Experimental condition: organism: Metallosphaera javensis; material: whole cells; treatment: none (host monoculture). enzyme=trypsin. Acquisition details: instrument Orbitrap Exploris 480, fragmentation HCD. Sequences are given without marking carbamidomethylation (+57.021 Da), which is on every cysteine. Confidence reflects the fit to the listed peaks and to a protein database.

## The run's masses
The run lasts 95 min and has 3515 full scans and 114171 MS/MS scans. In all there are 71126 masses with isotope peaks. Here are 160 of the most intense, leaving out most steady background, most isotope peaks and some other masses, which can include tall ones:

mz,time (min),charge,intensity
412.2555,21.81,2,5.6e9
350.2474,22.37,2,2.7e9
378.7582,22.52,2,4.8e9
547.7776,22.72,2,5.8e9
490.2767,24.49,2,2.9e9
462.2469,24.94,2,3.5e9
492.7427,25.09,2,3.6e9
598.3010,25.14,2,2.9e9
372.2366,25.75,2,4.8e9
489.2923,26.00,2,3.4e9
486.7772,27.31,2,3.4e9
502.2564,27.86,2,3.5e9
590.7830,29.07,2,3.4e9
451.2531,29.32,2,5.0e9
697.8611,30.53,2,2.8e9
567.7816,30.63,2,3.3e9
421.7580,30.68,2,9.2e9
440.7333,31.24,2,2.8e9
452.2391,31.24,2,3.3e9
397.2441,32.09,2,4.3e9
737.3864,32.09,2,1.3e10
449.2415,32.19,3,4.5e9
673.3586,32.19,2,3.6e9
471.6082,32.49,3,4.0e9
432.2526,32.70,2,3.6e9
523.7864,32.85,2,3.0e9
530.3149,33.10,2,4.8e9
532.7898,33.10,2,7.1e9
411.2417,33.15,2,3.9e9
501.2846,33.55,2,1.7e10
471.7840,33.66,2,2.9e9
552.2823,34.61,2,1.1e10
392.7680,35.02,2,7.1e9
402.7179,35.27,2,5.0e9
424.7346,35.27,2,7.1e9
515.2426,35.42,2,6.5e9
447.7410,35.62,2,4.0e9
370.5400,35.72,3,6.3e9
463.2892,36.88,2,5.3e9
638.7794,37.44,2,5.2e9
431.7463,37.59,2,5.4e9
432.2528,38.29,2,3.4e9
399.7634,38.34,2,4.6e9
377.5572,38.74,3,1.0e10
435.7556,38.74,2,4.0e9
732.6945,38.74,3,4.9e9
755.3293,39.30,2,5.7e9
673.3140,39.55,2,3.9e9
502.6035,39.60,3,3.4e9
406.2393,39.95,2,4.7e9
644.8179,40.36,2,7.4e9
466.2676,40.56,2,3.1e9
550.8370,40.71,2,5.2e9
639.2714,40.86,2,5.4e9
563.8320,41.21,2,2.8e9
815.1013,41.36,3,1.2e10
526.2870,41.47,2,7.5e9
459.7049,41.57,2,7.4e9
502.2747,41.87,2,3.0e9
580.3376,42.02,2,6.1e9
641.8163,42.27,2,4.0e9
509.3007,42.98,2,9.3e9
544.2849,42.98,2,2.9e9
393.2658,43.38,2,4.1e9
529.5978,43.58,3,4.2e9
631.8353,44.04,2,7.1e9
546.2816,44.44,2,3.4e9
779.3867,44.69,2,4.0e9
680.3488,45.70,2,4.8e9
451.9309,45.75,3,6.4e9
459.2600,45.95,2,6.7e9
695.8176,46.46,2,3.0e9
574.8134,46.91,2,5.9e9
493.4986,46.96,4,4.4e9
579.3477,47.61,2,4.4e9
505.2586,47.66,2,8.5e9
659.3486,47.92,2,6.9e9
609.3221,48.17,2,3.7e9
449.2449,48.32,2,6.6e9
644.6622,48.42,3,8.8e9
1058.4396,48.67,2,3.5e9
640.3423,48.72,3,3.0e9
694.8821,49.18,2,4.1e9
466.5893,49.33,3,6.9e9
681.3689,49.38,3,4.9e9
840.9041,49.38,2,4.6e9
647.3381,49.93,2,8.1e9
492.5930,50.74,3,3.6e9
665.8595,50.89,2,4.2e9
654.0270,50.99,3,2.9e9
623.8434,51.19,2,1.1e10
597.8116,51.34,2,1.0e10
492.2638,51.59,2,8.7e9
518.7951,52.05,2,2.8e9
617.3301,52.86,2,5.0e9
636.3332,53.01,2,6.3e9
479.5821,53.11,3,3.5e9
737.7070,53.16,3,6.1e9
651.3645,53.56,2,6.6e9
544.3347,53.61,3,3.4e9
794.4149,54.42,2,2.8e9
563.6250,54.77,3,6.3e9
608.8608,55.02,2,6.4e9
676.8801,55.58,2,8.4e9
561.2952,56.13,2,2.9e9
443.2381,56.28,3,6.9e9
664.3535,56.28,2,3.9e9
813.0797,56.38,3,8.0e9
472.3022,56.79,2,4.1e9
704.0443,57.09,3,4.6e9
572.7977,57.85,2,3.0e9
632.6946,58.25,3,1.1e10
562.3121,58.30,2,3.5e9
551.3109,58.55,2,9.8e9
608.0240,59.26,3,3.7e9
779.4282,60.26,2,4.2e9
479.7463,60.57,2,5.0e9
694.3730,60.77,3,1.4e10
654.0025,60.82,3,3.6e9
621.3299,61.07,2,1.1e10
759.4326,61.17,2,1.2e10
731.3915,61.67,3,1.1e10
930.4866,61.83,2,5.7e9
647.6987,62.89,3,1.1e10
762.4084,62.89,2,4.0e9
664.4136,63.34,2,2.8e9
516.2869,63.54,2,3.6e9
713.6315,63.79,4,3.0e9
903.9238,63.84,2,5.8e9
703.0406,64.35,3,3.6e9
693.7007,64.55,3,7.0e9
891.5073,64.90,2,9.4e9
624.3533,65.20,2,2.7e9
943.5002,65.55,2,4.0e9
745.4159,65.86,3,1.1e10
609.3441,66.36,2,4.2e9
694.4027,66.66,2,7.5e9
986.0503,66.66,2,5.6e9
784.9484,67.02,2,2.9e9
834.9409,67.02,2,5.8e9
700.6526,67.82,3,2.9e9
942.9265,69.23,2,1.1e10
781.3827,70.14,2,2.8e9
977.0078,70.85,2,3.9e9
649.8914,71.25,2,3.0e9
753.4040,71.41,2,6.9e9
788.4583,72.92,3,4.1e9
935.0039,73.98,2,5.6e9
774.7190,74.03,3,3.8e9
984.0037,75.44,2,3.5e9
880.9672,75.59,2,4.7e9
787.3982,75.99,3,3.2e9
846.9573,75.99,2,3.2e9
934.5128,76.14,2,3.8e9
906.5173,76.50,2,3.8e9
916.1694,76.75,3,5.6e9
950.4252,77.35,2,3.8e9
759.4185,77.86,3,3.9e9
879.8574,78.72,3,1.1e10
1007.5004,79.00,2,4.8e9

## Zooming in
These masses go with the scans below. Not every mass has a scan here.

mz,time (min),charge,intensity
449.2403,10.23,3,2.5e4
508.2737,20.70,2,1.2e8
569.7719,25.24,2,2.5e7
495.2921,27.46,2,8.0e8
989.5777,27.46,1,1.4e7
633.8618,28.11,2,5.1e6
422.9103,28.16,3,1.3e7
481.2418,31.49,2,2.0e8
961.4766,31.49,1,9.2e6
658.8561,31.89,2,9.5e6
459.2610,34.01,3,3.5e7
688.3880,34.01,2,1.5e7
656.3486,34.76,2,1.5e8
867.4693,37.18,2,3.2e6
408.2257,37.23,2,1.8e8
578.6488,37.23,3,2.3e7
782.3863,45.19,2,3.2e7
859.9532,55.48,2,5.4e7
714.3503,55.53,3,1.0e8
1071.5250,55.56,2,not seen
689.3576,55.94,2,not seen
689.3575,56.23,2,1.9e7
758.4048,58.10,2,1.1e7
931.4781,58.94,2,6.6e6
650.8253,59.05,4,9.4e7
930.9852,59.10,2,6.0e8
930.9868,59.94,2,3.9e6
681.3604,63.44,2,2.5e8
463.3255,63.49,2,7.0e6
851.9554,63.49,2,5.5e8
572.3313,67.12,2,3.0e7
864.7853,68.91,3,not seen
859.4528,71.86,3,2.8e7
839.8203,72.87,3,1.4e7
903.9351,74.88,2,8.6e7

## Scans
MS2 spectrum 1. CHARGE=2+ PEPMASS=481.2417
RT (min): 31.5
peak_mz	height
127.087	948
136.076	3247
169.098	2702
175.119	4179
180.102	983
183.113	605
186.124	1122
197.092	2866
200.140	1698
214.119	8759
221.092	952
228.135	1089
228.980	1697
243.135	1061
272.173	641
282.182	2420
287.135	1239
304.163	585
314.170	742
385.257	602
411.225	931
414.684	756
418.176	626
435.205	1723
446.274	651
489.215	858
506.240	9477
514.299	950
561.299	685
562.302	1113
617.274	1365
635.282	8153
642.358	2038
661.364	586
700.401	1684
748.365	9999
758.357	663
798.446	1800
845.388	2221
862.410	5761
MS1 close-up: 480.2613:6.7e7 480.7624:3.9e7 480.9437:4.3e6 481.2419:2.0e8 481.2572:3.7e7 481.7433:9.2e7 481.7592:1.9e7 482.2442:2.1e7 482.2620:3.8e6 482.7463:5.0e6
Peptide call: INLDAMER
Estimated confidence: 85%
Alternatives: something else (prob. 15%)
Peaks accounted for: 506.240 y_4+, 175.119 y_1+, 435.205 y_3+, 200.140 a_2+, 287.135 y_2-NH3+, 228.135 b_2+, 489.215 y_4-NH3+, 418.176 y_3-NH3+, 304.163 y_2+

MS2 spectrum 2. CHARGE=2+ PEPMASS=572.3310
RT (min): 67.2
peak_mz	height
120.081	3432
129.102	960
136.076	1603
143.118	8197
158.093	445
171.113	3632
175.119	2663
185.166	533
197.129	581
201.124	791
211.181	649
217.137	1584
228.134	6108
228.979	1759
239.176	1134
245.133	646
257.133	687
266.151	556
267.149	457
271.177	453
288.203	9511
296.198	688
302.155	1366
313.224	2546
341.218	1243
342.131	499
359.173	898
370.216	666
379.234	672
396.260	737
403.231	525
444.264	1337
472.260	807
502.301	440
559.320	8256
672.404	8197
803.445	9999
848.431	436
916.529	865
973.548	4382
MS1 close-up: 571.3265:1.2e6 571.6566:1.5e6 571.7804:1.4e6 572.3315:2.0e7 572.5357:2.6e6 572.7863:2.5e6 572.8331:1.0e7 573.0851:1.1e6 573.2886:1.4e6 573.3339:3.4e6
Peptide call: GLGLMIGVDLR
Estimated confidence: 99%
Peaks accounted for: 803.445 y_7+, 288.203 y_2+, 559.320 y_5+, 143.118 a_2+, 672.404 y_6+, 228.134 b_3+, 973.548 y_9+, 171.113 b_2+, 175.119 y_1+, 313.224 a_4+, 217.137 LM-CO internal, 302.155 GLM internal, 444.264 a_5+, 341.218 b_4+, 916.529 y_8+, 472.260 b_5+, 245.133 LM internal, 403.231 y_3+, 271.177 y_2-NH3+, 158.093 y_1-NH3+, 502.301 y_4+

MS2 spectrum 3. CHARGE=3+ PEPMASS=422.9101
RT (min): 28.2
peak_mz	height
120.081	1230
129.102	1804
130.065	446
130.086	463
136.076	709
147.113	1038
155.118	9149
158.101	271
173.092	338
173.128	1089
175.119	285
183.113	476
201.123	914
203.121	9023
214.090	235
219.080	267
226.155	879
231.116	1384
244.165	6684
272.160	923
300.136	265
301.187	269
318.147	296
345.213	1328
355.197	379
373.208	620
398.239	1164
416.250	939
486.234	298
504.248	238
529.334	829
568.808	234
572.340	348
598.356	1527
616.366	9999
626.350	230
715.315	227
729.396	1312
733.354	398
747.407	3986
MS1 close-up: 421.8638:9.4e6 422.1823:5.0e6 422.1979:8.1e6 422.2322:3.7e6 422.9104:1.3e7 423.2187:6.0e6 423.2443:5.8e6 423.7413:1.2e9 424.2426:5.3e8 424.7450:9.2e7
Peptide call: IQVNQHLLSSK
Estimated confidence: 60%
Alternatives: something else (prob. 40%)
Peaks accounted for: 129.102 y_1-H2O+, 147.113 y_1+, 416.250 y_4-H2O+, 529.334 y_5-H2O+, 130.086 y_1-NH3+, 568.808 y_10-NH3++
Apparently also in the isolation window: VMSIATPK, charge 2, m/z 423.74; its peaks: 231.116 b_2+, 244.165 y_2+, 318.147 b_3+, 345.213 y_3+, 616.366 y_6+, 747.407 y_7+

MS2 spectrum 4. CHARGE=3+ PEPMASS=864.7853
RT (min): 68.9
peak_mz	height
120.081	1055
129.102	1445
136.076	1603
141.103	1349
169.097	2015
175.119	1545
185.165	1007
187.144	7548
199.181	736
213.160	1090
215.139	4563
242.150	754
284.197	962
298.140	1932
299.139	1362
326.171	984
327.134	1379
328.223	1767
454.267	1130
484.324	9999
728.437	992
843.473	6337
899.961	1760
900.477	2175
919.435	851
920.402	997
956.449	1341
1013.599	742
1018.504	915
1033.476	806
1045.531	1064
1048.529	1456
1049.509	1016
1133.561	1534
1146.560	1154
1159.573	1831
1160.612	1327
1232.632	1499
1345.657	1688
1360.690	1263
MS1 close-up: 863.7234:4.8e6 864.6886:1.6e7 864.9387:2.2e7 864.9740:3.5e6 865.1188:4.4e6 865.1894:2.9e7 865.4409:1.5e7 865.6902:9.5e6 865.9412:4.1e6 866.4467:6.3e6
Peptide call: LVAFLQGTSPYESSADAIHVLVM[+15.9949]K
Estimated confidence: 60%
Alternatives: something else (prob. 40%)
Peaks accounted for: 900.477 b_9-NH3+, 136.076 Y immonium, 129.102 y_1-H2O+, 1160.612 b_11-NH3+, 1146.560 y_21-NH3++, 213.160 b_2+, 120.081 F immonium, 185.165 a_2+, 284.197 b_3+

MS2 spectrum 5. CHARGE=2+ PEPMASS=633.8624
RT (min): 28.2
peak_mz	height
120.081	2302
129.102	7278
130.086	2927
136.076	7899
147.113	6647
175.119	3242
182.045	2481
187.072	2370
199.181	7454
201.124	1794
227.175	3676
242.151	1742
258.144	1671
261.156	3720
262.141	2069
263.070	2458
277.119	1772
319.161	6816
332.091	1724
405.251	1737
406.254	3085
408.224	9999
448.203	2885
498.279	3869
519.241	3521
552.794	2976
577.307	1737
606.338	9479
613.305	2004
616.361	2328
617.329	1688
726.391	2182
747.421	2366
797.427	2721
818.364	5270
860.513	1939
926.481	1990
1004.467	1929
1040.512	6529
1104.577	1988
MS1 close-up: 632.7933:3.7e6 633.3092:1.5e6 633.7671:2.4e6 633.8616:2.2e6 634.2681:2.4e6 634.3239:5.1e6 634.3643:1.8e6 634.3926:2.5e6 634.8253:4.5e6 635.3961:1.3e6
Peptide call: IQVNQHLLSSK
Estimated confidence: 50%
Alternatives: something else (prob. 50%)
Peaks accounted for: 408.224 b_7-H2O++, 129.102 y_1-H2O+, 147.113 y_1+, 130.086 y_1-NH3+, 242.151 b_2+

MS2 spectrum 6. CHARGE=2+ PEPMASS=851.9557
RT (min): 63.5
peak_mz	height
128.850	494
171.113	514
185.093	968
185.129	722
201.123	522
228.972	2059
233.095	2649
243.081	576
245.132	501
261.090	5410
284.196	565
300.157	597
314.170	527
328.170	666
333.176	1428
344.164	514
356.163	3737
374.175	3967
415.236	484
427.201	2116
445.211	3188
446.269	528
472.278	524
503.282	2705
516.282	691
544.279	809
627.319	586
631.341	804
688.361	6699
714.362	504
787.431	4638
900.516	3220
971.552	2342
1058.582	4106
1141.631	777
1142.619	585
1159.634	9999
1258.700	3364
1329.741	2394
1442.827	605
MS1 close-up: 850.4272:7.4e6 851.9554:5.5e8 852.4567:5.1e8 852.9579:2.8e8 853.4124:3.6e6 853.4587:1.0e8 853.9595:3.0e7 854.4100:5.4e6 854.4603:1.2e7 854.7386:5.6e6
Peptide call: EMLAVTSAIVGQGLGEK
Estimated confidence: 99%
Peaks accounted for: 1159.634 y_12+, 688.361 y_7+, 261.090 b_2+, 787.431 y_8+, 1058.582 y_11+, 374.175 b_3+, 356.163 b_3-H2O+, 1258.700 y_13+, 900.516 y_9+, 445.211 b_4+, 503.282 y_5+, 233.095 a_2+, 1329.741 y_14+, 971.552 y_10+, 427.201 b_4-H2O+, 333.176 y_3+, 544.279 b_5+, 631.341 y_6+, 1141.631 y_12-H2O+, 185.129 LA internal, 516.282 a_5+, 1442.827 y_15+, 300.157 LGE internal, 627.319 b_6-H2O+, 243.081 b_2-H2O+, 284.196 LAV internal, 201.123 VT internal, 171.113 AV internal, 245.132 ML internal, 415.236 MLAV internal

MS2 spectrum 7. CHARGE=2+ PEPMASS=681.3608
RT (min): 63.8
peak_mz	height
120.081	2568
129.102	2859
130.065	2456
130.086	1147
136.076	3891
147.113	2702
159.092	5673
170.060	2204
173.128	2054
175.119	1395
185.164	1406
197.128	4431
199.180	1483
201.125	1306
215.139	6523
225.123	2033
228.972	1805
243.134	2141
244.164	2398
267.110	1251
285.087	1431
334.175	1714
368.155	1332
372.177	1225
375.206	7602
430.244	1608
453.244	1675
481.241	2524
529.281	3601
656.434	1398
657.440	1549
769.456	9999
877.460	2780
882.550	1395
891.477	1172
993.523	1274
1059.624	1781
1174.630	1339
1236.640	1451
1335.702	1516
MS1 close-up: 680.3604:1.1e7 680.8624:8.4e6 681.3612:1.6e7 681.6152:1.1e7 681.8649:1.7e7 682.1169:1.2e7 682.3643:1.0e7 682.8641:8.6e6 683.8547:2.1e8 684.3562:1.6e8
Peptide call: EIEIGFGAGIPMK
Estimated confidence: 90%
Peaks accounted for: 375.206 y_3+, 215.139 a_2+, 129.102 y_1-H2O+, 877.460 y_9+, 147.113 y_1+, 120.081 F immonium, 243.134 b_2+, 225.123 b_2-H2O+, 372.177 b_3+, 130.086 y_1-NH3+

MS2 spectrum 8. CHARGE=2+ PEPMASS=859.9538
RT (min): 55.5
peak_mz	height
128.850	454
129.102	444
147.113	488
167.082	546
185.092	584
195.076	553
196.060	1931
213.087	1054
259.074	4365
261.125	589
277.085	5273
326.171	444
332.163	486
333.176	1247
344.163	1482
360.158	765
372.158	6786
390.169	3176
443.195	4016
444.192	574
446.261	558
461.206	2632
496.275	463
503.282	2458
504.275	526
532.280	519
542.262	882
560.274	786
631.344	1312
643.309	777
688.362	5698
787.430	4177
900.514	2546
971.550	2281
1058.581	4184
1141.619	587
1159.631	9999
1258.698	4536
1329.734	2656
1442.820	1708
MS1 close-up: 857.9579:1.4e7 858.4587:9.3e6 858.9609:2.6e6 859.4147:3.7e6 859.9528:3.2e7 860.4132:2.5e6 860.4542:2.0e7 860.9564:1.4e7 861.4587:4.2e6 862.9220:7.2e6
Against scan 6, the neutral mass is about 16.00 Da heavier. Recurring here: scan 6's y_8+, y_9+, y_10+, y_11+, y_12+, y_13+, y_14+ and y_15+. Shifted by that mass: scan 6's b_2+ to 277.085, b_3+ to 390.169, b_4+ to 461.206, b_5+ to 560.274.
Peptide call: EM[+15.9949]LAVTSAIVGQGLGEK
Estimated confidence: 99%
Peaks accounted for: 1159.631 y_12+, 372.158 b_3-H2O+, 688.362 y_7+, 277.085 b_2+, 1258.698 y_13+, 259.074 b_2-H2O+, 1058.581 y_11+, 787.430 y_8+, 443.195 b_4-H2O+, 390.169 b_3+, 1329.734 y_14+, 461.206 b_4+, 900.514 y_9+, 503.282 y_5+, 971.550 y_10+, 1442.820 y_15+, 631.344 y_6+, 333.176 y_3+, 213.087 b_2-CH4SO+, 542.262 b_5-H2O+, 560.274 b_5+, 643.309 b_6-H2O+, 261.125 M[+15.9949]L internal, 1141.619 y_12-H2O+, 446.261 y_4+, 532.280 a_5+, 147.113 y_1+, 332.163 M[+15.9949]LA internal, 496.275 b_5-CH4SO+, 129.102 y_1-H2O+, 326.171 b_3-CH4SO+

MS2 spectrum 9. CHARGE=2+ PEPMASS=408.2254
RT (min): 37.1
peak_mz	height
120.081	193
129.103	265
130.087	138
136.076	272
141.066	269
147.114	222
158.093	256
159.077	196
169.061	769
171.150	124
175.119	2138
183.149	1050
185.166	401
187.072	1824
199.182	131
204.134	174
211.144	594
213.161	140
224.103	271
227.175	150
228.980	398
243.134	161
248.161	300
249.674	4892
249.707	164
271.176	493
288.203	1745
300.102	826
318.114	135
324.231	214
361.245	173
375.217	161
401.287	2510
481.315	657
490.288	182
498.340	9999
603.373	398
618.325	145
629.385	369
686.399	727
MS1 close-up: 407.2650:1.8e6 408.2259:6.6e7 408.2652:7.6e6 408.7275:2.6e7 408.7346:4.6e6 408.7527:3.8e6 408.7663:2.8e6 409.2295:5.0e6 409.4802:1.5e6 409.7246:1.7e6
Peptide call: EGMPLIR
Estimated confidence: 99%
Peaks accounted for: 498.340 y_4+, 249.674 y_4++, 401.287 y_3+, 175.119 y_1+, 187.072 b_2+, 288.203 y_2+, 183.149 PL-CO internal, 300.102 b_3-H2O+, 169.061 b_2-H2O+, 686.399 y_6+, 481.315 y_4-NH3+, 211.144 PL internal, 271.176 y_2-NH3+, 629.385 y_5+, 158.093 y_1-NH3+, 324.231 PLI internal, 159.077 a_2+, 227.175 LI internal, 318.114 b_3+, 199.182 LI-CO internal

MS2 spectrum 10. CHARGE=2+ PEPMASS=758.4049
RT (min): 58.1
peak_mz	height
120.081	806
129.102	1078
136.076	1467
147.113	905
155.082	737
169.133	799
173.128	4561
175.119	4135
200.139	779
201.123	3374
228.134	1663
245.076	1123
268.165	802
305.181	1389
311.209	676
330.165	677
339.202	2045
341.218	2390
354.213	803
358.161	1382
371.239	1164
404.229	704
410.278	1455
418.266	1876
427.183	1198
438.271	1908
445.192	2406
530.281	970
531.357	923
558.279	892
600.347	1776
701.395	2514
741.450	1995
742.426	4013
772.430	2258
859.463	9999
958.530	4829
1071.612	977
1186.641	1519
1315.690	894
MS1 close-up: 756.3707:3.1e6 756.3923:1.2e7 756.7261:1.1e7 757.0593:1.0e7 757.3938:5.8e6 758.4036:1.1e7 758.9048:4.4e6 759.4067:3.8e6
Peptide call: SLEDLVSATGATPVR
Estimated confidence: 99%
Peaks accounted for: 859.463 y_9+, 958.530 y_10+, 173.128 a_2+, 175.119 y_1+, 201.123 b_2+, 701.395 y_7+, 445.192 b_4+, 772.430 y_8+, 600.347 y_6+, 1186.641 y_12+, 358.161 LED internal, 427.183 b_4-H2O+, 371.239 y_3+, 245.076 ED internal, 1071.612 y_11+, 530.281 a_5+, 1315.690 y_13+, 558.279 b_5+, 354.213 y_3-NH3+, 330.165 b_3+

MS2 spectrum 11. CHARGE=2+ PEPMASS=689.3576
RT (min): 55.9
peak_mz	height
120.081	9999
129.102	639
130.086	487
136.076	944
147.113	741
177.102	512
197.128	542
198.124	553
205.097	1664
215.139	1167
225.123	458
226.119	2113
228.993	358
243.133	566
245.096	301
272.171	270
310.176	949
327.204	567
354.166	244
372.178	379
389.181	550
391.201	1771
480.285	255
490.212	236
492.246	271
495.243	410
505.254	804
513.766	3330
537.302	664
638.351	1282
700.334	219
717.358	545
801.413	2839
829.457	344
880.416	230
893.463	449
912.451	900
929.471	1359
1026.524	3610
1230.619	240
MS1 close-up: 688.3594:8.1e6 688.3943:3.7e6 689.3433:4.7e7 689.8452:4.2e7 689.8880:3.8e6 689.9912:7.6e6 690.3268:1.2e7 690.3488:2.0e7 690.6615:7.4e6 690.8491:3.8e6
Compared with scan 7, the neutral mass is about 15.99 Da heavier. Recurring here: scan 7's b_2+, b_3+ and y_1+. Shifted by that mass: that scan's y_3+ to 391.201, y_9+ to 893.463.
Peptide call: EIEIGFGAGIPM[+15.9949]K
Estimated confidence: 90%
Peaks accounted for: 120.081 F immonium, 391.201 y_3+, 215.139 a_2+, 147.113 y_1+, 129.102 y_1-H2O+, 327.204 y_3-CH4SO+, 243.133 b_2+, 130.086 y_1-NH3+, 225.123 b_2-H2O+, 893.463 y_9+, 372.178 b_3+, 829.457 y_9-CH4SO+, 354.166 b_3-H2O+

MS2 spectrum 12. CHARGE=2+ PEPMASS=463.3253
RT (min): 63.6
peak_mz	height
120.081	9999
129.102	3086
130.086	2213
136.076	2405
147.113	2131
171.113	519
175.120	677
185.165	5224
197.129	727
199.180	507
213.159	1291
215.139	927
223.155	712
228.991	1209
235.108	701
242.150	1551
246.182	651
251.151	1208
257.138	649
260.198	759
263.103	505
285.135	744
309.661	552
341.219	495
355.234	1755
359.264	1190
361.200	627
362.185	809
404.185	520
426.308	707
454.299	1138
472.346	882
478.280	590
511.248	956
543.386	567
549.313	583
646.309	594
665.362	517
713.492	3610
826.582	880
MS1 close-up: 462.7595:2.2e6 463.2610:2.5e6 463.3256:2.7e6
Peptide call: VLGLALVLK
Estimated confidence: 99%
Peaks accounted for: 185.165 a_2+, 713.492 y_7+, 129.102 y_1-H2O+, 130.086 y_1-NH3+, 147.113 y_1+, 355.234 LGLA internal, 242.150 GLA internal, 213.159 b_2+, 359.264 y_3+, 454.299 b_5+, 472.346 y_4+, 826.582 y_8+, 260.198 y_2+, 426.308 a_5+, 543.386 y_5+

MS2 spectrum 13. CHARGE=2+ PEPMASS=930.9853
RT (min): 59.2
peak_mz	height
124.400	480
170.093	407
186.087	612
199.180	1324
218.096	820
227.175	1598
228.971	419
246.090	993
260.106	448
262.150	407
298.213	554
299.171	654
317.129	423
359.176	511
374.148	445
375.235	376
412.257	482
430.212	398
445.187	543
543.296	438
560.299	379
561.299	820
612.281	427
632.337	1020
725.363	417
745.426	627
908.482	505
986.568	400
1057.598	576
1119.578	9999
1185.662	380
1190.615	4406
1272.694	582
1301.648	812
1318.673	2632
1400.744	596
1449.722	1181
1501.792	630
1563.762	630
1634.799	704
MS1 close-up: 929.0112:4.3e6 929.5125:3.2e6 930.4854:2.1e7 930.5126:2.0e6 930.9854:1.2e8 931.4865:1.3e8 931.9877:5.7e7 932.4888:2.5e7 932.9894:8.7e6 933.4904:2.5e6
Peptide call: ILANMQAPNYLAGEISR
Estimated confidence: 99%
Peaks accounted for: 1119.578 y_10+, 1190.615 y_11+, 1318.673 y_12+, 227.175 b_2+, 199.180 a_2+, 1449.722 y_13+, 632.337 y_6+, 561.299 y_5+, 1301.648 y_12-NH3+, 1634.799 y_15+, 299.171 LAN internal, 1563.762 y_14+, 745.426 y_7+, 186.087 AN internal, 298.213 b_3+, 445.187 ANMQ internal, 908.482 y_8+, 412.257 b_4+, 260.106 MQ internal, 374.148 NMQ internal, 543.296 b_5+, 317.129 ANM internal, 725.363 y_13++, 262.150 y_2+, 430.212 LANM internal, 560.299 y_10++, 375.235 y_3+
Apparently also in the isolation window: NMITGASQADAAILAVSAR, charge 2, m/z 930.49; its peaks: 246.090 b_2+, 359.176 b_3+, 986.568 y_10+, 1057.598 y_11+, 1185.662 y_12+, 1272.694 y_13+, 1400.744 y_15+, 1501.792 y_16+

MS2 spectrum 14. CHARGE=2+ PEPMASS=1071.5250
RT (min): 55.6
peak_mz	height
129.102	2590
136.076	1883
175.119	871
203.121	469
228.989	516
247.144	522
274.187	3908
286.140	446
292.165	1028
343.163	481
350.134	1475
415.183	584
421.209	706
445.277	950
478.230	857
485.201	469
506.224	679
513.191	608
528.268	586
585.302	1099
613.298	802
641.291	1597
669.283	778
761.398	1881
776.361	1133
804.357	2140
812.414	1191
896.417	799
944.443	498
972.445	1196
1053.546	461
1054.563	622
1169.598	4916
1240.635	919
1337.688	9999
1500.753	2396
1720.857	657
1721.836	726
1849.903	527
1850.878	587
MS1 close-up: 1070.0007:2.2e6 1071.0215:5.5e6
Peptide call: YKEGYYPAPPVDQLMDVR as its M+1 isotope
Estimated confidence: 99%
Peaks accounted for: 1337.688 y_12+, 1169.598 y_10+, 274.187 y_2+, 1500.753 y_13+, 804.357 b_6+, 136.076 Y immonium, 761.398 y_6+, 641.291 b_5+, 350.134 EGY internal, 972.445 b_8+, 776.361 a_6+, 585.302 y_10++, 292.165 b_2+, 1240.635 y_11+, 175.119 y_1+, 478.230 b_4+, 613.298 a_5+, 421.209 b_3+, 528.268 y_9-NH3++, 343.163 VDQ internal

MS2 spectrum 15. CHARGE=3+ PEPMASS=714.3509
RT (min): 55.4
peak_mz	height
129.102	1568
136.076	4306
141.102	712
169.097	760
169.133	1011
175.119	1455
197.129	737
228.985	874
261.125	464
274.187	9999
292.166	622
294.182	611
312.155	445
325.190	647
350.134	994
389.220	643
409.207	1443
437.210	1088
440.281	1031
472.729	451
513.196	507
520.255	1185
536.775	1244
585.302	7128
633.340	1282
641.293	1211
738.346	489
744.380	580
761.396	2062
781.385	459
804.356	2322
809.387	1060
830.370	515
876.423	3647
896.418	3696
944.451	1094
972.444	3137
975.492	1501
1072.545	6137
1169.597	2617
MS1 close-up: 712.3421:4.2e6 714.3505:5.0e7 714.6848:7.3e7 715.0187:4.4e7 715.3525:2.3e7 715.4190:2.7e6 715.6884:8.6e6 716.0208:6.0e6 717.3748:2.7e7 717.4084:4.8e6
Peptide call: YKEGYYPAPPVDQLMDVR
Estimated confidence: 99%
Peaks accounted for: 274.187 y_2+, 585.302 y_10++, 1072.545 y_9+, 136.076 Y immonium, 876.423 y_7+, 972.444 b_8+, 1169.597 y_10+, 804.356 b_6+, 761.396 y_6+, 975.492 y_8+, 175.119 y_1+, 409.207 PPVD internal, 633.340 y_5+, 536.775 y_9++, 641.293 b_5+, 520.255 y_4+, 944.451 a_8+, 169.133 PV-CO internal, 350.134 EGY internal, 169.097 PA internal, 197.129 PV internal, 141.102 PA-CO internal, 292.166 b_2+, 294.182 PPV internal, 513.196 EGYY internal, 261.125 YP internal, 312.155 PVD internal

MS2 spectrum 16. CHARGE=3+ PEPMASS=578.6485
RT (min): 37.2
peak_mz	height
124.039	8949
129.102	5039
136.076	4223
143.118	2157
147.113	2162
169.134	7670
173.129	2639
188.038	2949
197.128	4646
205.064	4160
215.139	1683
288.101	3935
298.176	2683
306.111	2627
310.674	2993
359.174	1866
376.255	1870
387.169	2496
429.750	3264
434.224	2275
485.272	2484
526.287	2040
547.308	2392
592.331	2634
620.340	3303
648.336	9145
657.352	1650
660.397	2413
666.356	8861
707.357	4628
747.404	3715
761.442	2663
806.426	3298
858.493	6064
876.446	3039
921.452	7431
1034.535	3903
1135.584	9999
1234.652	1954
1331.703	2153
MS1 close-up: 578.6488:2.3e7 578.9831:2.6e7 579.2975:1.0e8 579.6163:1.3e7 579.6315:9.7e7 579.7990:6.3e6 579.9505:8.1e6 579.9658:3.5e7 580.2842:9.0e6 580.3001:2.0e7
Peptide call: LKENYVEPTLIEASK
Estimated confidence: 99%
Peaks accounted for: 648.336 b_5+, 858.493 y_8+, 129.102 y_1-H2O+, 136.076 Y immonium, 747.404 b_6+, 620.340 a_5+, 429.750 y_8++, 876.446 b_7+, 761.442 y_7+, 485.272 b_4+, 660.397 y_6+, 547.308 y_5+, 434.224 y_4+, 147.113 y_1+
Apparently also in the isolation window: GM[+15.9949]TVPVTLDVDTDTKK, charge 3, m/z 579.30; its peaks: 205.064 b_2+, 306.111 b_3+, 376.255 y_3+, 592.331 y_5+, 707.357 y_6+, 806.426 y_7+, 921.452 y_8+, 1034.535 y_9+, 1135.584 y_10+, 1234.652 y_11+, 1331.703 y_12+

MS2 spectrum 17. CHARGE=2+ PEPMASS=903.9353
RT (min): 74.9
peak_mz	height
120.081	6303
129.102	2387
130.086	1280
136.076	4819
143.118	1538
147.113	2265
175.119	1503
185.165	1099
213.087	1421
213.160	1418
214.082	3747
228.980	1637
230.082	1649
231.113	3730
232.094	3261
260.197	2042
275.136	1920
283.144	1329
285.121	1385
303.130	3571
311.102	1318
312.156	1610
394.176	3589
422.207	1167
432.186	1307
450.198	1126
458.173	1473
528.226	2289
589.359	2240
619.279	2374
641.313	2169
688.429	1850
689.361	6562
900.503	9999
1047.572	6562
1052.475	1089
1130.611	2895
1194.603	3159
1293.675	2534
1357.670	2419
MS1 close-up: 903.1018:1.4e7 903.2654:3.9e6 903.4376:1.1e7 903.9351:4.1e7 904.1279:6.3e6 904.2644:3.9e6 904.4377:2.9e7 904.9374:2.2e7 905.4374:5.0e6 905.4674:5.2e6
Peptide call: SSGAFYM[+15.9949]FPDVSEILK
Estimated confidence: 99%
Peaks accounted for: 900.503 y_8+, 1047.572 y_9+, 120.081 F immonium, 136.076 Y immonium, 214.082 b_3-H2O+, 303.130 b_4+, 232.094 b_3+, 1194.603 y_10+, 1130.611 y_10-CH4SO+, 1293.675 y_11-CH4SO+, 1357.670 y_11+, 129.102 y_1-H2O+, 528.226 PDVSE internal, 147.113 y_1+, 589.359 y_5+, 641.313 PDVSEI internal, 260.197 y_2+, 275.136 a_4+, 688.429 y_6+, 312.156 PDV internal, 458.173 FYM[+15.9949] internal, 213.087 PD internal, 285.121 b_4-H2O+, 432.186 b_5-H2O+, 130.086 y_1-NH3+, 450.198 b_5+

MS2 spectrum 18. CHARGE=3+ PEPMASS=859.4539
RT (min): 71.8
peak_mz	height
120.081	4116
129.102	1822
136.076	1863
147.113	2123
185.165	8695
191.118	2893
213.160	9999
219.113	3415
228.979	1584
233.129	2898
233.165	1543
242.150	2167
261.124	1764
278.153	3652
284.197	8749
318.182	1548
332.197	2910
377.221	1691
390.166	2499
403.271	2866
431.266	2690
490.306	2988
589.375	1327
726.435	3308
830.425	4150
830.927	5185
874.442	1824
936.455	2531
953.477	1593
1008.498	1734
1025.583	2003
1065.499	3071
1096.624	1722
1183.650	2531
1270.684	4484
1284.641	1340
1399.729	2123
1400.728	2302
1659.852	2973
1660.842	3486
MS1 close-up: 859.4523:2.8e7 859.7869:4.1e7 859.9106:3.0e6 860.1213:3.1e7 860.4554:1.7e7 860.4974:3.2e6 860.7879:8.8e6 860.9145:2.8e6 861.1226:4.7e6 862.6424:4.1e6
Peptide call: LVAFLQGTSPYESSADAIHVLVMK
Estimated confidence: 99%
Peaks accounted for: 213.160 b_2+, 284.197 b_3+, 185.165 a_2+, 830.927 y_15++ iso1, 1270.684 y_12+, 830.425 y_15++, 120.081 F immonium, 278.153 y_2+, 1660.842 y_15+ iso1, 219.113 AF internal, 726.435 y_6+, 490.306 y_4+, 1659.852 y_15+, 332.197 AFL internal, 191.118 AF-CO internal, 403.271 a_4+, 431.266 b_4+, 1183.650 y_11+, 390.166 PYE internal, 1400.728 y_13+ iso1, 242.150 LQ internal, 147.113 y_1+, 1399.729 y_13+, 1025.583 y_9+, 136.076 Y immonium, 129.102 y_1-H2O+, 261.124 y_2-NH3+, 1008.498 y_19-NH3++, 1096.624 y_10+, 377.221 y_3+, 318.182 VAF internal, 589.375 y_5+

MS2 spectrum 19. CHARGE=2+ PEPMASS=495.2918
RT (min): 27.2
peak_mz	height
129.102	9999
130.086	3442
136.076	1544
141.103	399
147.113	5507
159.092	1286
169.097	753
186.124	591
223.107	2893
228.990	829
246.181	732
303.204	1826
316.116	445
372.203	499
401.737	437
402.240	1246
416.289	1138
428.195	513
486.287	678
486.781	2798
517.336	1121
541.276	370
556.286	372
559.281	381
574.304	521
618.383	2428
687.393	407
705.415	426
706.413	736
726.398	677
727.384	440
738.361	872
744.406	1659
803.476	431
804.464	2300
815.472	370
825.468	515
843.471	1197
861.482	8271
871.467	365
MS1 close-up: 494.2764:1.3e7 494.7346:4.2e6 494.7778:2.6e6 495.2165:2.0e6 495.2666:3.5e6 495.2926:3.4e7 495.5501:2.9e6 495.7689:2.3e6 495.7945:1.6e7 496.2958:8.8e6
Peptide call: KGWTTLGVK
Estimated confidence: 99%
Peaks accounted for: 129.102 y_1-H2O+, 861.482 y_8+, 147.113 y_1+, 130.086 y_1-NH3+, 486.781 p-NH3++, 618.383 y_6+, 804.464 y_7+, 303.204 y_3+, 744.406 b_7+, 159.092 W immonium, 843.471 b_8+, 416.289 y_4+, 517.336 y_5+, 169.097 b_2-NH3+, 246.181 y_2+, 486.287 p-H2O++, 726.398 b_7-H2O+, 186.124 b_2+, 574.304 b_5+, 825.468 b_8-H2O+, 372.203 b_3+, 727.384 b_7-NH3+, 556.286 b_5-H2O+

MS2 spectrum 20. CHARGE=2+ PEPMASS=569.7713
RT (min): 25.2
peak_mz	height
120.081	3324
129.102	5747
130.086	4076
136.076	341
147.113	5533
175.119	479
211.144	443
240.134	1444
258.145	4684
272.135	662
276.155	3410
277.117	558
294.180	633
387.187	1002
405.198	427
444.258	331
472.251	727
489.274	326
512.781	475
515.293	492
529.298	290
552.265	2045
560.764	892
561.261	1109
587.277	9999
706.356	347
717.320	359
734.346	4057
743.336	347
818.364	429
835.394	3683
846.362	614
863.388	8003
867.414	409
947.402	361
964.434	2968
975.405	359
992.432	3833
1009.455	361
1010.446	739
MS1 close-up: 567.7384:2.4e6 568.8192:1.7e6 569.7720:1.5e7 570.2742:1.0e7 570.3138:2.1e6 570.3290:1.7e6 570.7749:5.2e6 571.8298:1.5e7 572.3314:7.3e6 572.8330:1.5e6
Peptide call: RDSLDFEEK
Estimated confidence: 99%
Peaks accounted for: 587.277 b_5+, 863.388 b_7+, 129.102 y_1-H2O+, 147.113 y_1+, 258.145 y_2-H2O+, 130.086 y_1-NH3+, 734.346 b_6+, 992.432 b_8+, 835.394 a_7+, 276.155 y_2+, 120.081 F immonium, 964.434 y_8-H2O+, 552.265 y_4+, 561.261 p-NH3++, 387.187 y_3-H2O+, 560.764 p-H2O++, 472.251 b_4+, 272.135 b_2+, 846.362 b_7-NH3+, 277.117 FE internal, 405.198 y_3+, 867.414 y_7+, 717.320 b_6-NH3+, 975.405 b_8-NH3+, 706.356 a_6+, 444.258 a_4+

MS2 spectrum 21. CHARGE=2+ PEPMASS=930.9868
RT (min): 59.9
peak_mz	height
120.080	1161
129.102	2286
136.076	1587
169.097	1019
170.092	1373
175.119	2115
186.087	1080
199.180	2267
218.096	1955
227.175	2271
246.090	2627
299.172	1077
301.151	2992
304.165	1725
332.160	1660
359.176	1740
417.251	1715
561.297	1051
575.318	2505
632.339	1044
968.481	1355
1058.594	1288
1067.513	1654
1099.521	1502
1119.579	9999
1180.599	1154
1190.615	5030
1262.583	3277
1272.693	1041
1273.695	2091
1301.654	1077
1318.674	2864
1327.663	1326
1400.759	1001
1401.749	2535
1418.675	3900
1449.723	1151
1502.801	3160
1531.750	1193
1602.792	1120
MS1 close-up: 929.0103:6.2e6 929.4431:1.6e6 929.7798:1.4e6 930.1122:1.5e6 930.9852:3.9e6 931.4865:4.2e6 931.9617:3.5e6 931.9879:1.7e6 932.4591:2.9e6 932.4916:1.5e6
The same precursor as scan 13. Shared peaks include that scan's b_2+, y_5+, y_6+, y_10+, y_11+, y_12+ and y_13+.
Peptide call: ILANMQAPNYLAGEISR
Estimated confidence: 99%
Peaks accounted for: 1119.579 y_10+, 1190.615 y_11+, 1318.674 y_12+, 227.175 b_2+, 199.180 a_2+, 175.119 y_1+, 136.076 Y immonium, 1099.521 b_10-NH3+, 1449.723 y_13+, 299.172 LAN internal, 1301.654 y_12-NH3+, 561.297 y_5+, 632.339 y_6+

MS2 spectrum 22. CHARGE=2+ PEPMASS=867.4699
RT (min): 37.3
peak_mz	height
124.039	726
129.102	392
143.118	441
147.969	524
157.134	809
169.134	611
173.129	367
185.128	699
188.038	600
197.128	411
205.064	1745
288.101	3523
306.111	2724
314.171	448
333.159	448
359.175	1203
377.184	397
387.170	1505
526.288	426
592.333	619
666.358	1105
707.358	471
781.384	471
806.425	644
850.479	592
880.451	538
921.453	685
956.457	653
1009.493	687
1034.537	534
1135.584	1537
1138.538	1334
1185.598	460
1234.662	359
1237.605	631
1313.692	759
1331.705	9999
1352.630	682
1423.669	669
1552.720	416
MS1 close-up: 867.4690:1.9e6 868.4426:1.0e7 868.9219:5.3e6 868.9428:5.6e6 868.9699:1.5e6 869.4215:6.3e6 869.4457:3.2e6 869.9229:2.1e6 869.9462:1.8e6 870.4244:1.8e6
Peptide call: LKENYVEPTLIEASK
Estimated confidence: 60%
Alternatives: something else (prob. 40%)
Peaks accounted for: 956.457 b_8-NH3+, 129.102 y_1-H2O+
Apparently also in the isolation window: GM[+15.9949]TVPVTLDVDTDTKK, charge 2, m/z 868.44; its peaks: 205.064 b_2+, 306.111 b_3+, 592.333 y_5+, 707.358 y_6+, 806.425 y_7+, 921.453 y_8+, 1034.537 y_9+, 1135.584 y_10+, 1331.705 y_12+

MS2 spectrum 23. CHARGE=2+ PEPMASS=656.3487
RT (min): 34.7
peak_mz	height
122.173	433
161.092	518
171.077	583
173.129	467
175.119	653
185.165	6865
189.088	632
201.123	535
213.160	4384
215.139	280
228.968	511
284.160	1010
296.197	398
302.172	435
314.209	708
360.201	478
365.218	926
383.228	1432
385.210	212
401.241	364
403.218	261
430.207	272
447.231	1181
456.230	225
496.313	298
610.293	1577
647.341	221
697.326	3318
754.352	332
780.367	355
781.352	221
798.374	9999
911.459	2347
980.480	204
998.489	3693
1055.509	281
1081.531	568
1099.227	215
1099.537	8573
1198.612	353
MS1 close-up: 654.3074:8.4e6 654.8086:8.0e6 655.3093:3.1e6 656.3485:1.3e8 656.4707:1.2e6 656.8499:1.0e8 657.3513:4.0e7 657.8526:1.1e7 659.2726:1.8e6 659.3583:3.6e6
Peptide call: LVTSITSYSGQR
Estimated confidence: 99%
Peaks accounted for: 798.374 y_7+, 1099.537 y_10+, 185.165 a_2+, 213.160 b_2+, 998.489 y_9+, 697.326 y_6+, 911.459 y_8+, 610.293 y_5+, 383.228 b_4-H2O+, 447.231 y_4+, 284.160 TSI-H2O internal, 314.209 b_3+, 175.119 y_1+, 189.088 TS internal, 171.077 TS-H2O internal, 1081.531 y_10-H2O+, 201.123 VT internal, 161.092 TS-CO internal, 360.201 y_3+, 173.129 VT-CO internal, 302.172 TSI internal, 296.197 b_3-H2O+, 401.241 b_4+, 780.367 y_7-H2O+, 1198.612 y_11+, 496.313 b_5-H2O+, 215.139 IT internal, 430.207 y_4-NH3+, 403.218 TSIT internal, 456.230 y_8++, 781.352 y_7-NH3+, 647.341 p-H2O++, 980.480 y_9-H2O+

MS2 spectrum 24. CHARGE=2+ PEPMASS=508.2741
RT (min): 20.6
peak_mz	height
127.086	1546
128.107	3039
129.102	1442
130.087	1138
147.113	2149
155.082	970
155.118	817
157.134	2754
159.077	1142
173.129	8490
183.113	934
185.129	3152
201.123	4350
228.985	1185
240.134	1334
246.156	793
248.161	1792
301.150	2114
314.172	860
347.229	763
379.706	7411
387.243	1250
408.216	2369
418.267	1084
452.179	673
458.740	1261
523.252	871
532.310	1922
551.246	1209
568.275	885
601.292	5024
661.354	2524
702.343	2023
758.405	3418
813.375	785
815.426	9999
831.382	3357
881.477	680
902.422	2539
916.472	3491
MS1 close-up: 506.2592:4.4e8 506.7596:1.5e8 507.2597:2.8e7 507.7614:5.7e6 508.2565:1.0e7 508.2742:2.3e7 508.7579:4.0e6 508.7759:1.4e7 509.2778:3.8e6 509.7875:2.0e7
Peptide call: VTGPENAVTK
Estimated confidence: 99%
Peaks accounted for: 815.426 y_8+, 173.129 a_2+, 379.706 y_7++, 201.123 b_2+, 916.472 y_9+, 758.405 y_7+, 661.354 y_6+, 408.216 y_8++, 147.113 y_1+, 532.310 y_5+, 248.161 y_2+, 127.086 GP-CO internal, 129.102 y_1-H2O+, 240.134 b_3-H2O+, 458.740 y_9++, 159.077 TG internal, 130.087 y_1-NH3+, 418.267 y_4+, 155.082 GP internal, 183.113 b_2-H2O+, 347.229 y_3+

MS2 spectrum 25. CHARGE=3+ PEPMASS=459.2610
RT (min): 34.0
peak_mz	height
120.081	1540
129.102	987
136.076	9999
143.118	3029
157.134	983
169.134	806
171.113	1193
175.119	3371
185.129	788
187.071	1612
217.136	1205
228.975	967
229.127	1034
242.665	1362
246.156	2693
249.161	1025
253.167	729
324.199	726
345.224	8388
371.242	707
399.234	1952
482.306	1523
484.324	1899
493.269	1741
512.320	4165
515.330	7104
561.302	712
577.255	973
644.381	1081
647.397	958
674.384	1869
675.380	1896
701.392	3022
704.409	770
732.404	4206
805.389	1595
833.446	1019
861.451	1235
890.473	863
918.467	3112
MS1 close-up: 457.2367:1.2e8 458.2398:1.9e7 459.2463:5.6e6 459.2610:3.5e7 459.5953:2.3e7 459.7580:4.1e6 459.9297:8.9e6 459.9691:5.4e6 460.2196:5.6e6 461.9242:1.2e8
Peptide call: LREIYGEGIVAR
Estimated confidence: 99%
Peaks accounted for: 136.076 Y immonium, 345.224 y_3+, 515.330 y_5+, 732.404 b_6+, 512.320 b_4+, 175.119 y_1+, 918.467 b_8+, 143.118 GI-CO internal, 701.392 y_7+, 246.156 y_2+, 399.234 b_3+, 484.324 a_4+, 675.380 b_5+, 187.071 GE internal, 861.451 b_7+, 171.113 GI internal, 229.127 y_2-NH3+, 833.446 a_7+, 890.473 a_8+, 704.409 a_6+, 253.167 b_2-NH3+, 371.242 a_3+

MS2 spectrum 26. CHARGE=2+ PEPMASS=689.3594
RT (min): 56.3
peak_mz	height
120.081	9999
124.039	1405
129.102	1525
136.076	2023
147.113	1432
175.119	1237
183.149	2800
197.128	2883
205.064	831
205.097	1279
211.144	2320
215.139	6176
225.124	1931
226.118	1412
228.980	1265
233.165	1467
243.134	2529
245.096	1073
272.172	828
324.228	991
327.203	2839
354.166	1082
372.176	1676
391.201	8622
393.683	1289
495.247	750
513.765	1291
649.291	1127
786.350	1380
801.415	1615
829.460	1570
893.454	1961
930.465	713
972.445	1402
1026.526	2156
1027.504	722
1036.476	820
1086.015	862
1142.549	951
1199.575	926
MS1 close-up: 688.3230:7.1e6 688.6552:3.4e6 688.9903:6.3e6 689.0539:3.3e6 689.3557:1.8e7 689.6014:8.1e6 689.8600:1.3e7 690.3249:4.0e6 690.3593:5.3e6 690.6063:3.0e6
Same precursor as scan 11 and at about the same time. Recurring here: that scan's b_2+, b_3+, y_1+, y_3+ and y_9+.
Peptide call: EIEIGFGAGIPM[+15.9949]K
Estimated confidence: 90%
Peaks accounted for: 120.081 F immonium, 391.201 y_3+, 215.139 a_2+, 327.203 y_3-CH4SO+, 183.149 IP-CO internal, 243.134 b_2+, 211.144 IP internal, 893.454 y_9+, 225.124 b_2-H2O+, 372.176 b_3+, 829.460 y_9-CH4SO+, 129.102 y_1-H2O+, 147.113 y_1+, 205.097 GF internal, 354.166 b_3-H2O+, 245.096 PM[+15.9949] internal

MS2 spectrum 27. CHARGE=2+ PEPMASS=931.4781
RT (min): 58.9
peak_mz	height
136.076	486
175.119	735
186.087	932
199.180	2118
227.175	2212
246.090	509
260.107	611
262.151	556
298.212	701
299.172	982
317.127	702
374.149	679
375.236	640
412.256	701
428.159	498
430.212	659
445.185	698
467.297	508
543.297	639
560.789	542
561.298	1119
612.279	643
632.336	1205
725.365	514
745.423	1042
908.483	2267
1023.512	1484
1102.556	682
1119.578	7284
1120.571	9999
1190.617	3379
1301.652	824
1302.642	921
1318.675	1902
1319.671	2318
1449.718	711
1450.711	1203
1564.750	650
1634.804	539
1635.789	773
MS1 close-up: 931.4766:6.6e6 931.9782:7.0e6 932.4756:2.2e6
Relative to scan 21, this peptide measures about 0.98 Da heavier. The peaks in common include scan 21's b_2+, y_1+, y_5+ and y_6+. Moved by the same mass: scan 21's y_10+ to 1120.571, y_12+ to 1319.671, y_13+ to 1450.711.
Peptide call: ILANMQAPN[+0.9840]YLAGEISR
Estimated confidence: 50%
Alternatives: ILANMQ[+0.9840]APNYLAGEISR (prob. 45%)
Too few site-determining ions to place the modification firmly.
Fragments explained for the leading candidate: 1120.571 y_10+, 1319.671 y_12+, 908.483 y_8+, 227.175 b_2+, 199.180 a_2+, 1023.512 y_9+, 632.336 y_6+, 1450.711 y_13+, 561.298 y_5+, 745.423 y_7+, 299.172 LAN internal, 186.087 AN internal, 1302.642 y_12-NH3+, 1301.652 b_12+, 1635.789 y_15+, 175.119 y_1+, 317.127 ANM internal, 298.212 b_3+, 412.256 b_4+, 445.185 ANMQ internal, 1102.556 y_10-H2O+, 374.149 NMQ internal, 430.212 LANM internal, 1564.750 y_14+, 375.236 y_3+, 543.297 b_5+, 260.107 MQ internal, 262.151 y_2+, 560.789 y_10++, 725.365 b_7-NH3+, 246.090 NM internal, 136.076 Y immonium

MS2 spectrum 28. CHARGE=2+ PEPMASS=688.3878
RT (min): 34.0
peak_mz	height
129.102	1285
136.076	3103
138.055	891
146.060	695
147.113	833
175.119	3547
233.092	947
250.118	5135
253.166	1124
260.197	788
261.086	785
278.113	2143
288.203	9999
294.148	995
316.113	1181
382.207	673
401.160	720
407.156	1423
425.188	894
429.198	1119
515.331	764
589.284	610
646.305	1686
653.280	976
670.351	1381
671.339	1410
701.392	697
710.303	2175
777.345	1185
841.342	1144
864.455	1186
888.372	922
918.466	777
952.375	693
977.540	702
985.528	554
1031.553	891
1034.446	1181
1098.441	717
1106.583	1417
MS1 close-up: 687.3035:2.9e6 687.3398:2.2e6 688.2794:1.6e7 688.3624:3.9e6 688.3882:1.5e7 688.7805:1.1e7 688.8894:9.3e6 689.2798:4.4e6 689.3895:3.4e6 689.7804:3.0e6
Same neutral mass as scan 25, at another charge and at about the same time. Shared peaks include that scan's b_8+, y_1+, y_5+ and y_7+.
Peptide call: LREIYGEGIVAR
Estimated confidence: 99%
Peaks accounted for: 175.119 y_1+, 136.076 Y immonium, 1106.583 y_10+, 864.455 y_8+, 253.166 b_2-NH3+, 1031.553 b_9+, 918.466 b_8+, 515.331 y_5+, 977.540 y_9+, 701.392 y_7+, 382.207 b_3-NH3+
Apparently also in the isolation window: NYEQMGPMMM[+15.9949]K, charge 2, m/z 688.28; its peaks: 147.113 y_1+, 278.113 b_2+, 294.148 y_2+, 407.156 b_3+, 425.188 y_3+, 653.280 y_5+, 710.303 y_6+, 841.342 y_7+, 1098.441 y_9+

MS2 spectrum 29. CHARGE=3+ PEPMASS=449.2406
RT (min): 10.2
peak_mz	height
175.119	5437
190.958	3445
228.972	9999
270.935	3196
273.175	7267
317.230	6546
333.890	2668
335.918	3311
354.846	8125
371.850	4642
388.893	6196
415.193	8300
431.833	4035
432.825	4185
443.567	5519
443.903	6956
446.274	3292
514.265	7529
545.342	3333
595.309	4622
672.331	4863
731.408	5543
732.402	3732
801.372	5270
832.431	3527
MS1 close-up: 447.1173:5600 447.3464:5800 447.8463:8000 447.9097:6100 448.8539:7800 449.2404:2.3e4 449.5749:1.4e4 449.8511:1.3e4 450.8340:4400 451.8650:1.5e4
Peptide call: REEVTGEVEK[+14.0157]R
Estimated confidence: 85%
Alternatives: something else (prob. 15%)
Peaks accounted for: 415.193 b_3+, 514.265 b_4+, 273.175 y_4++, 443.903 p-NH3+++ iso1, 317.230 y_2+, 731.408 y_6+, 443.567 p-NH3+++, 175.119 y_1+, 801.372 b_7+, 672.331 b_6+, 595.309 y_10++, 545.342 y_4+, 446.274 y_3+

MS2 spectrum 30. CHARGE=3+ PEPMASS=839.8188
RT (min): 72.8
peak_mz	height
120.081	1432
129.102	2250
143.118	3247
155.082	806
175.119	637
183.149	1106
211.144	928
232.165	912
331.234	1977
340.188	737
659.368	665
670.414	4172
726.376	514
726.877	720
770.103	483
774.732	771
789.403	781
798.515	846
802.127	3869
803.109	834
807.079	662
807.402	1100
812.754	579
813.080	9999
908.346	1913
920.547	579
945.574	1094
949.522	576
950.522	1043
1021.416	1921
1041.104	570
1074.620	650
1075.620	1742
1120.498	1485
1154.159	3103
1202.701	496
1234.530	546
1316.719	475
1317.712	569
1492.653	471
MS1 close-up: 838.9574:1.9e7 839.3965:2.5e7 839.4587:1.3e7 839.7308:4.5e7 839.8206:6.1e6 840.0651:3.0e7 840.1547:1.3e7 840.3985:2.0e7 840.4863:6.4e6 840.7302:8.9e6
Peptide call: IPPELQTQLLK[+14.0157]LQQLQSQLER
Estimated confidence: 25%
Alternatives: IPPELQTQLLKLQQLQSQLE[+14.0157]R (prob. 10%); something else (prob. 65%)
Too few site-determining ions to place the modification firmly.
Fragments explained for the leading candidate: 802.127 y_20+++, 1154.159 y_19++, 183.149 a_2+, 211.144 b_2+, 175.119 y_1+, 920.547 y_15++, 1041.104 y_17++, 1202.701 y_20++

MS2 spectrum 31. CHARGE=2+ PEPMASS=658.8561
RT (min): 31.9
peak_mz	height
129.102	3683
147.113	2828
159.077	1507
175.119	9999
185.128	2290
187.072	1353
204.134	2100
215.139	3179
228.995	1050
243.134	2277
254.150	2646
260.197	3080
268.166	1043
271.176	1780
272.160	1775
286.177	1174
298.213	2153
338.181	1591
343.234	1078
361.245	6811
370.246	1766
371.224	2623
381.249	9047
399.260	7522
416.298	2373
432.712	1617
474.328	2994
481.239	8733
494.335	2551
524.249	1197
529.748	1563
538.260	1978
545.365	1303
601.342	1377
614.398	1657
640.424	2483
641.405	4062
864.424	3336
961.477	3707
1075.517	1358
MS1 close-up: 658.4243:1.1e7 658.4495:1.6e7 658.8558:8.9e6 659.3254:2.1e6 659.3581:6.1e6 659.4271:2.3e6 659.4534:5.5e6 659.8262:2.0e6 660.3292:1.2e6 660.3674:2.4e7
Peptide call: DAEGALK[+14.0157]LTAEGK
Estimated confidence: 15%
Alternatives: DAE[+14.0157]GALKLTAEGK (prob. 15%); DAEGALKLTAE[+14.0157]GK (prob. 5%); something else (prob. 65%)
Too few site-determining ions to place the modification firmly.
Fragments explained for the leading candidate: 129.102 y_1-H2O+, 147.113 y_1+, 204.134 y_2+, 159.077 a_2+, 601.342 y_12++, 187.072 b_2+

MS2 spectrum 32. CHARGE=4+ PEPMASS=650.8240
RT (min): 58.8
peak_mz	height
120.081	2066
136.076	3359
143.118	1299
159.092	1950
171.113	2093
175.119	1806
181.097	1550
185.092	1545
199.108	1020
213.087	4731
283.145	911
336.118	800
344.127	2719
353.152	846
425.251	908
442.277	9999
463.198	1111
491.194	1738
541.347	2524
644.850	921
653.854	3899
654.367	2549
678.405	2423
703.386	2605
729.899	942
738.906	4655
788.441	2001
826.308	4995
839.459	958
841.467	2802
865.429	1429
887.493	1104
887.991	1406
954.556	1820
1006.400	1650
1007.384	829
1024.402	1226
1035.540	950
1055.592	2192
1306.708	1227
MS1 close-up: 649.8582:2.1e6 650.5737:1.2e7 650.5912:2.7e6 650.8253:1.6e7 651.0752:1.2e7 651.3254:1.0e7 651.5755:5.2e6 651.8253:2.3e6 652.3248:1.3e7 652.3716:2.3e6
Peptide call: unidentified

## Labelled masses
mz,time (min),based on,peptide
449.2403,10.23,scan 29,REEVTGEVEK[+14.0157]R
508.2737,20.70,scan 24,VTGPENAVTK
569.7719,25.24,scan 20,RDSLDFEEK
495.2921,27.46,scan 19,KGWTTLGVK
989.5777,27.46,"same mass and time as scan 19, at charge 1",KGWTTLGVK
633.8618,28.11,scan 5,IQVNQHLLSSK (uncertain)
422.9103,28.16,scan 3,IQVNQHLLSSK (uncertain)
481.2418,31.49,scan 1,INLDAMER
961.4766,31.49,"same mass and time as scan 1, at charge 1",INLDAMER
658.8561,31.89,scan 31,DAEGALK[+14.0157]LTAEGK (only a guess)
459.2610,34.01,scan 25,LREIYGEGIVAR
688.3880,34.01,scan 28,LREIYGEGIVAR
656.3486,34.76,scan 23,LVTSITSYSGQR
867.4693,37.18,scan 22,LKENYVEPTLIEASK (uncertain)
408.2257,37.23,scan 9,EGMPLIR
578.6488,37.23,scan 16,LKENYVEPTLIEASK
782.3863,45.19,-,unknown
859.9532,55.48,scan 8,EM[+15.9949]LAVTSAIVGQGLGEK
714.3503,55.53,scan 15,YKEGYYPAPPVDQLMDVR
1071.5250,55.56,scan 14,YKEGYYPAPPVDQLMDVR as its M+1 isotope
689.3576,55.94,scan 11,EIEIGFGAGIPM[+15.9949]K
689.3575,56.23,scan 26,EIEIGFGAGIPM[+15.9949]K
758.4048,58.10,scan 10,SLEDLVSATGATPVR
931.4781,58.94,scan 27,ILANMQAPN[+0.9840]YLAGEISR (site uncertain)
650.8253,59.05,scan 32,unknown
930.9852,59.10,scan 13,ILANMQAPNYLAGEISR
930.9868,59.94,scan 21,ILANMQAPNYLAGEISR
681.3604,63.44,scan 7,EIEIGFGAGIPMK
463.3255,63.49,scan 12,VLGLALVLK
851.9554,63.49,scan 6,EMLAVTSAIVGQGLGEK
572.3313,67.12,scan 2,GLGLMIGVDLR
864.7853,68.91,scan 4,LVAFLQGTSPYESSADAIHVLVM[+15.9949]K (uncertain)
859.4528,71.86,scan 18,LVAFLQGTSPYESSADAIHVLVMK
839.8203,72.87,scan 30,IPPELQTQLLK[+14.0157]LQQLQSQLER (only a guess)
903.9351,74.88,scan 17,SSGAFYM[+15.9949]FPDVSEILK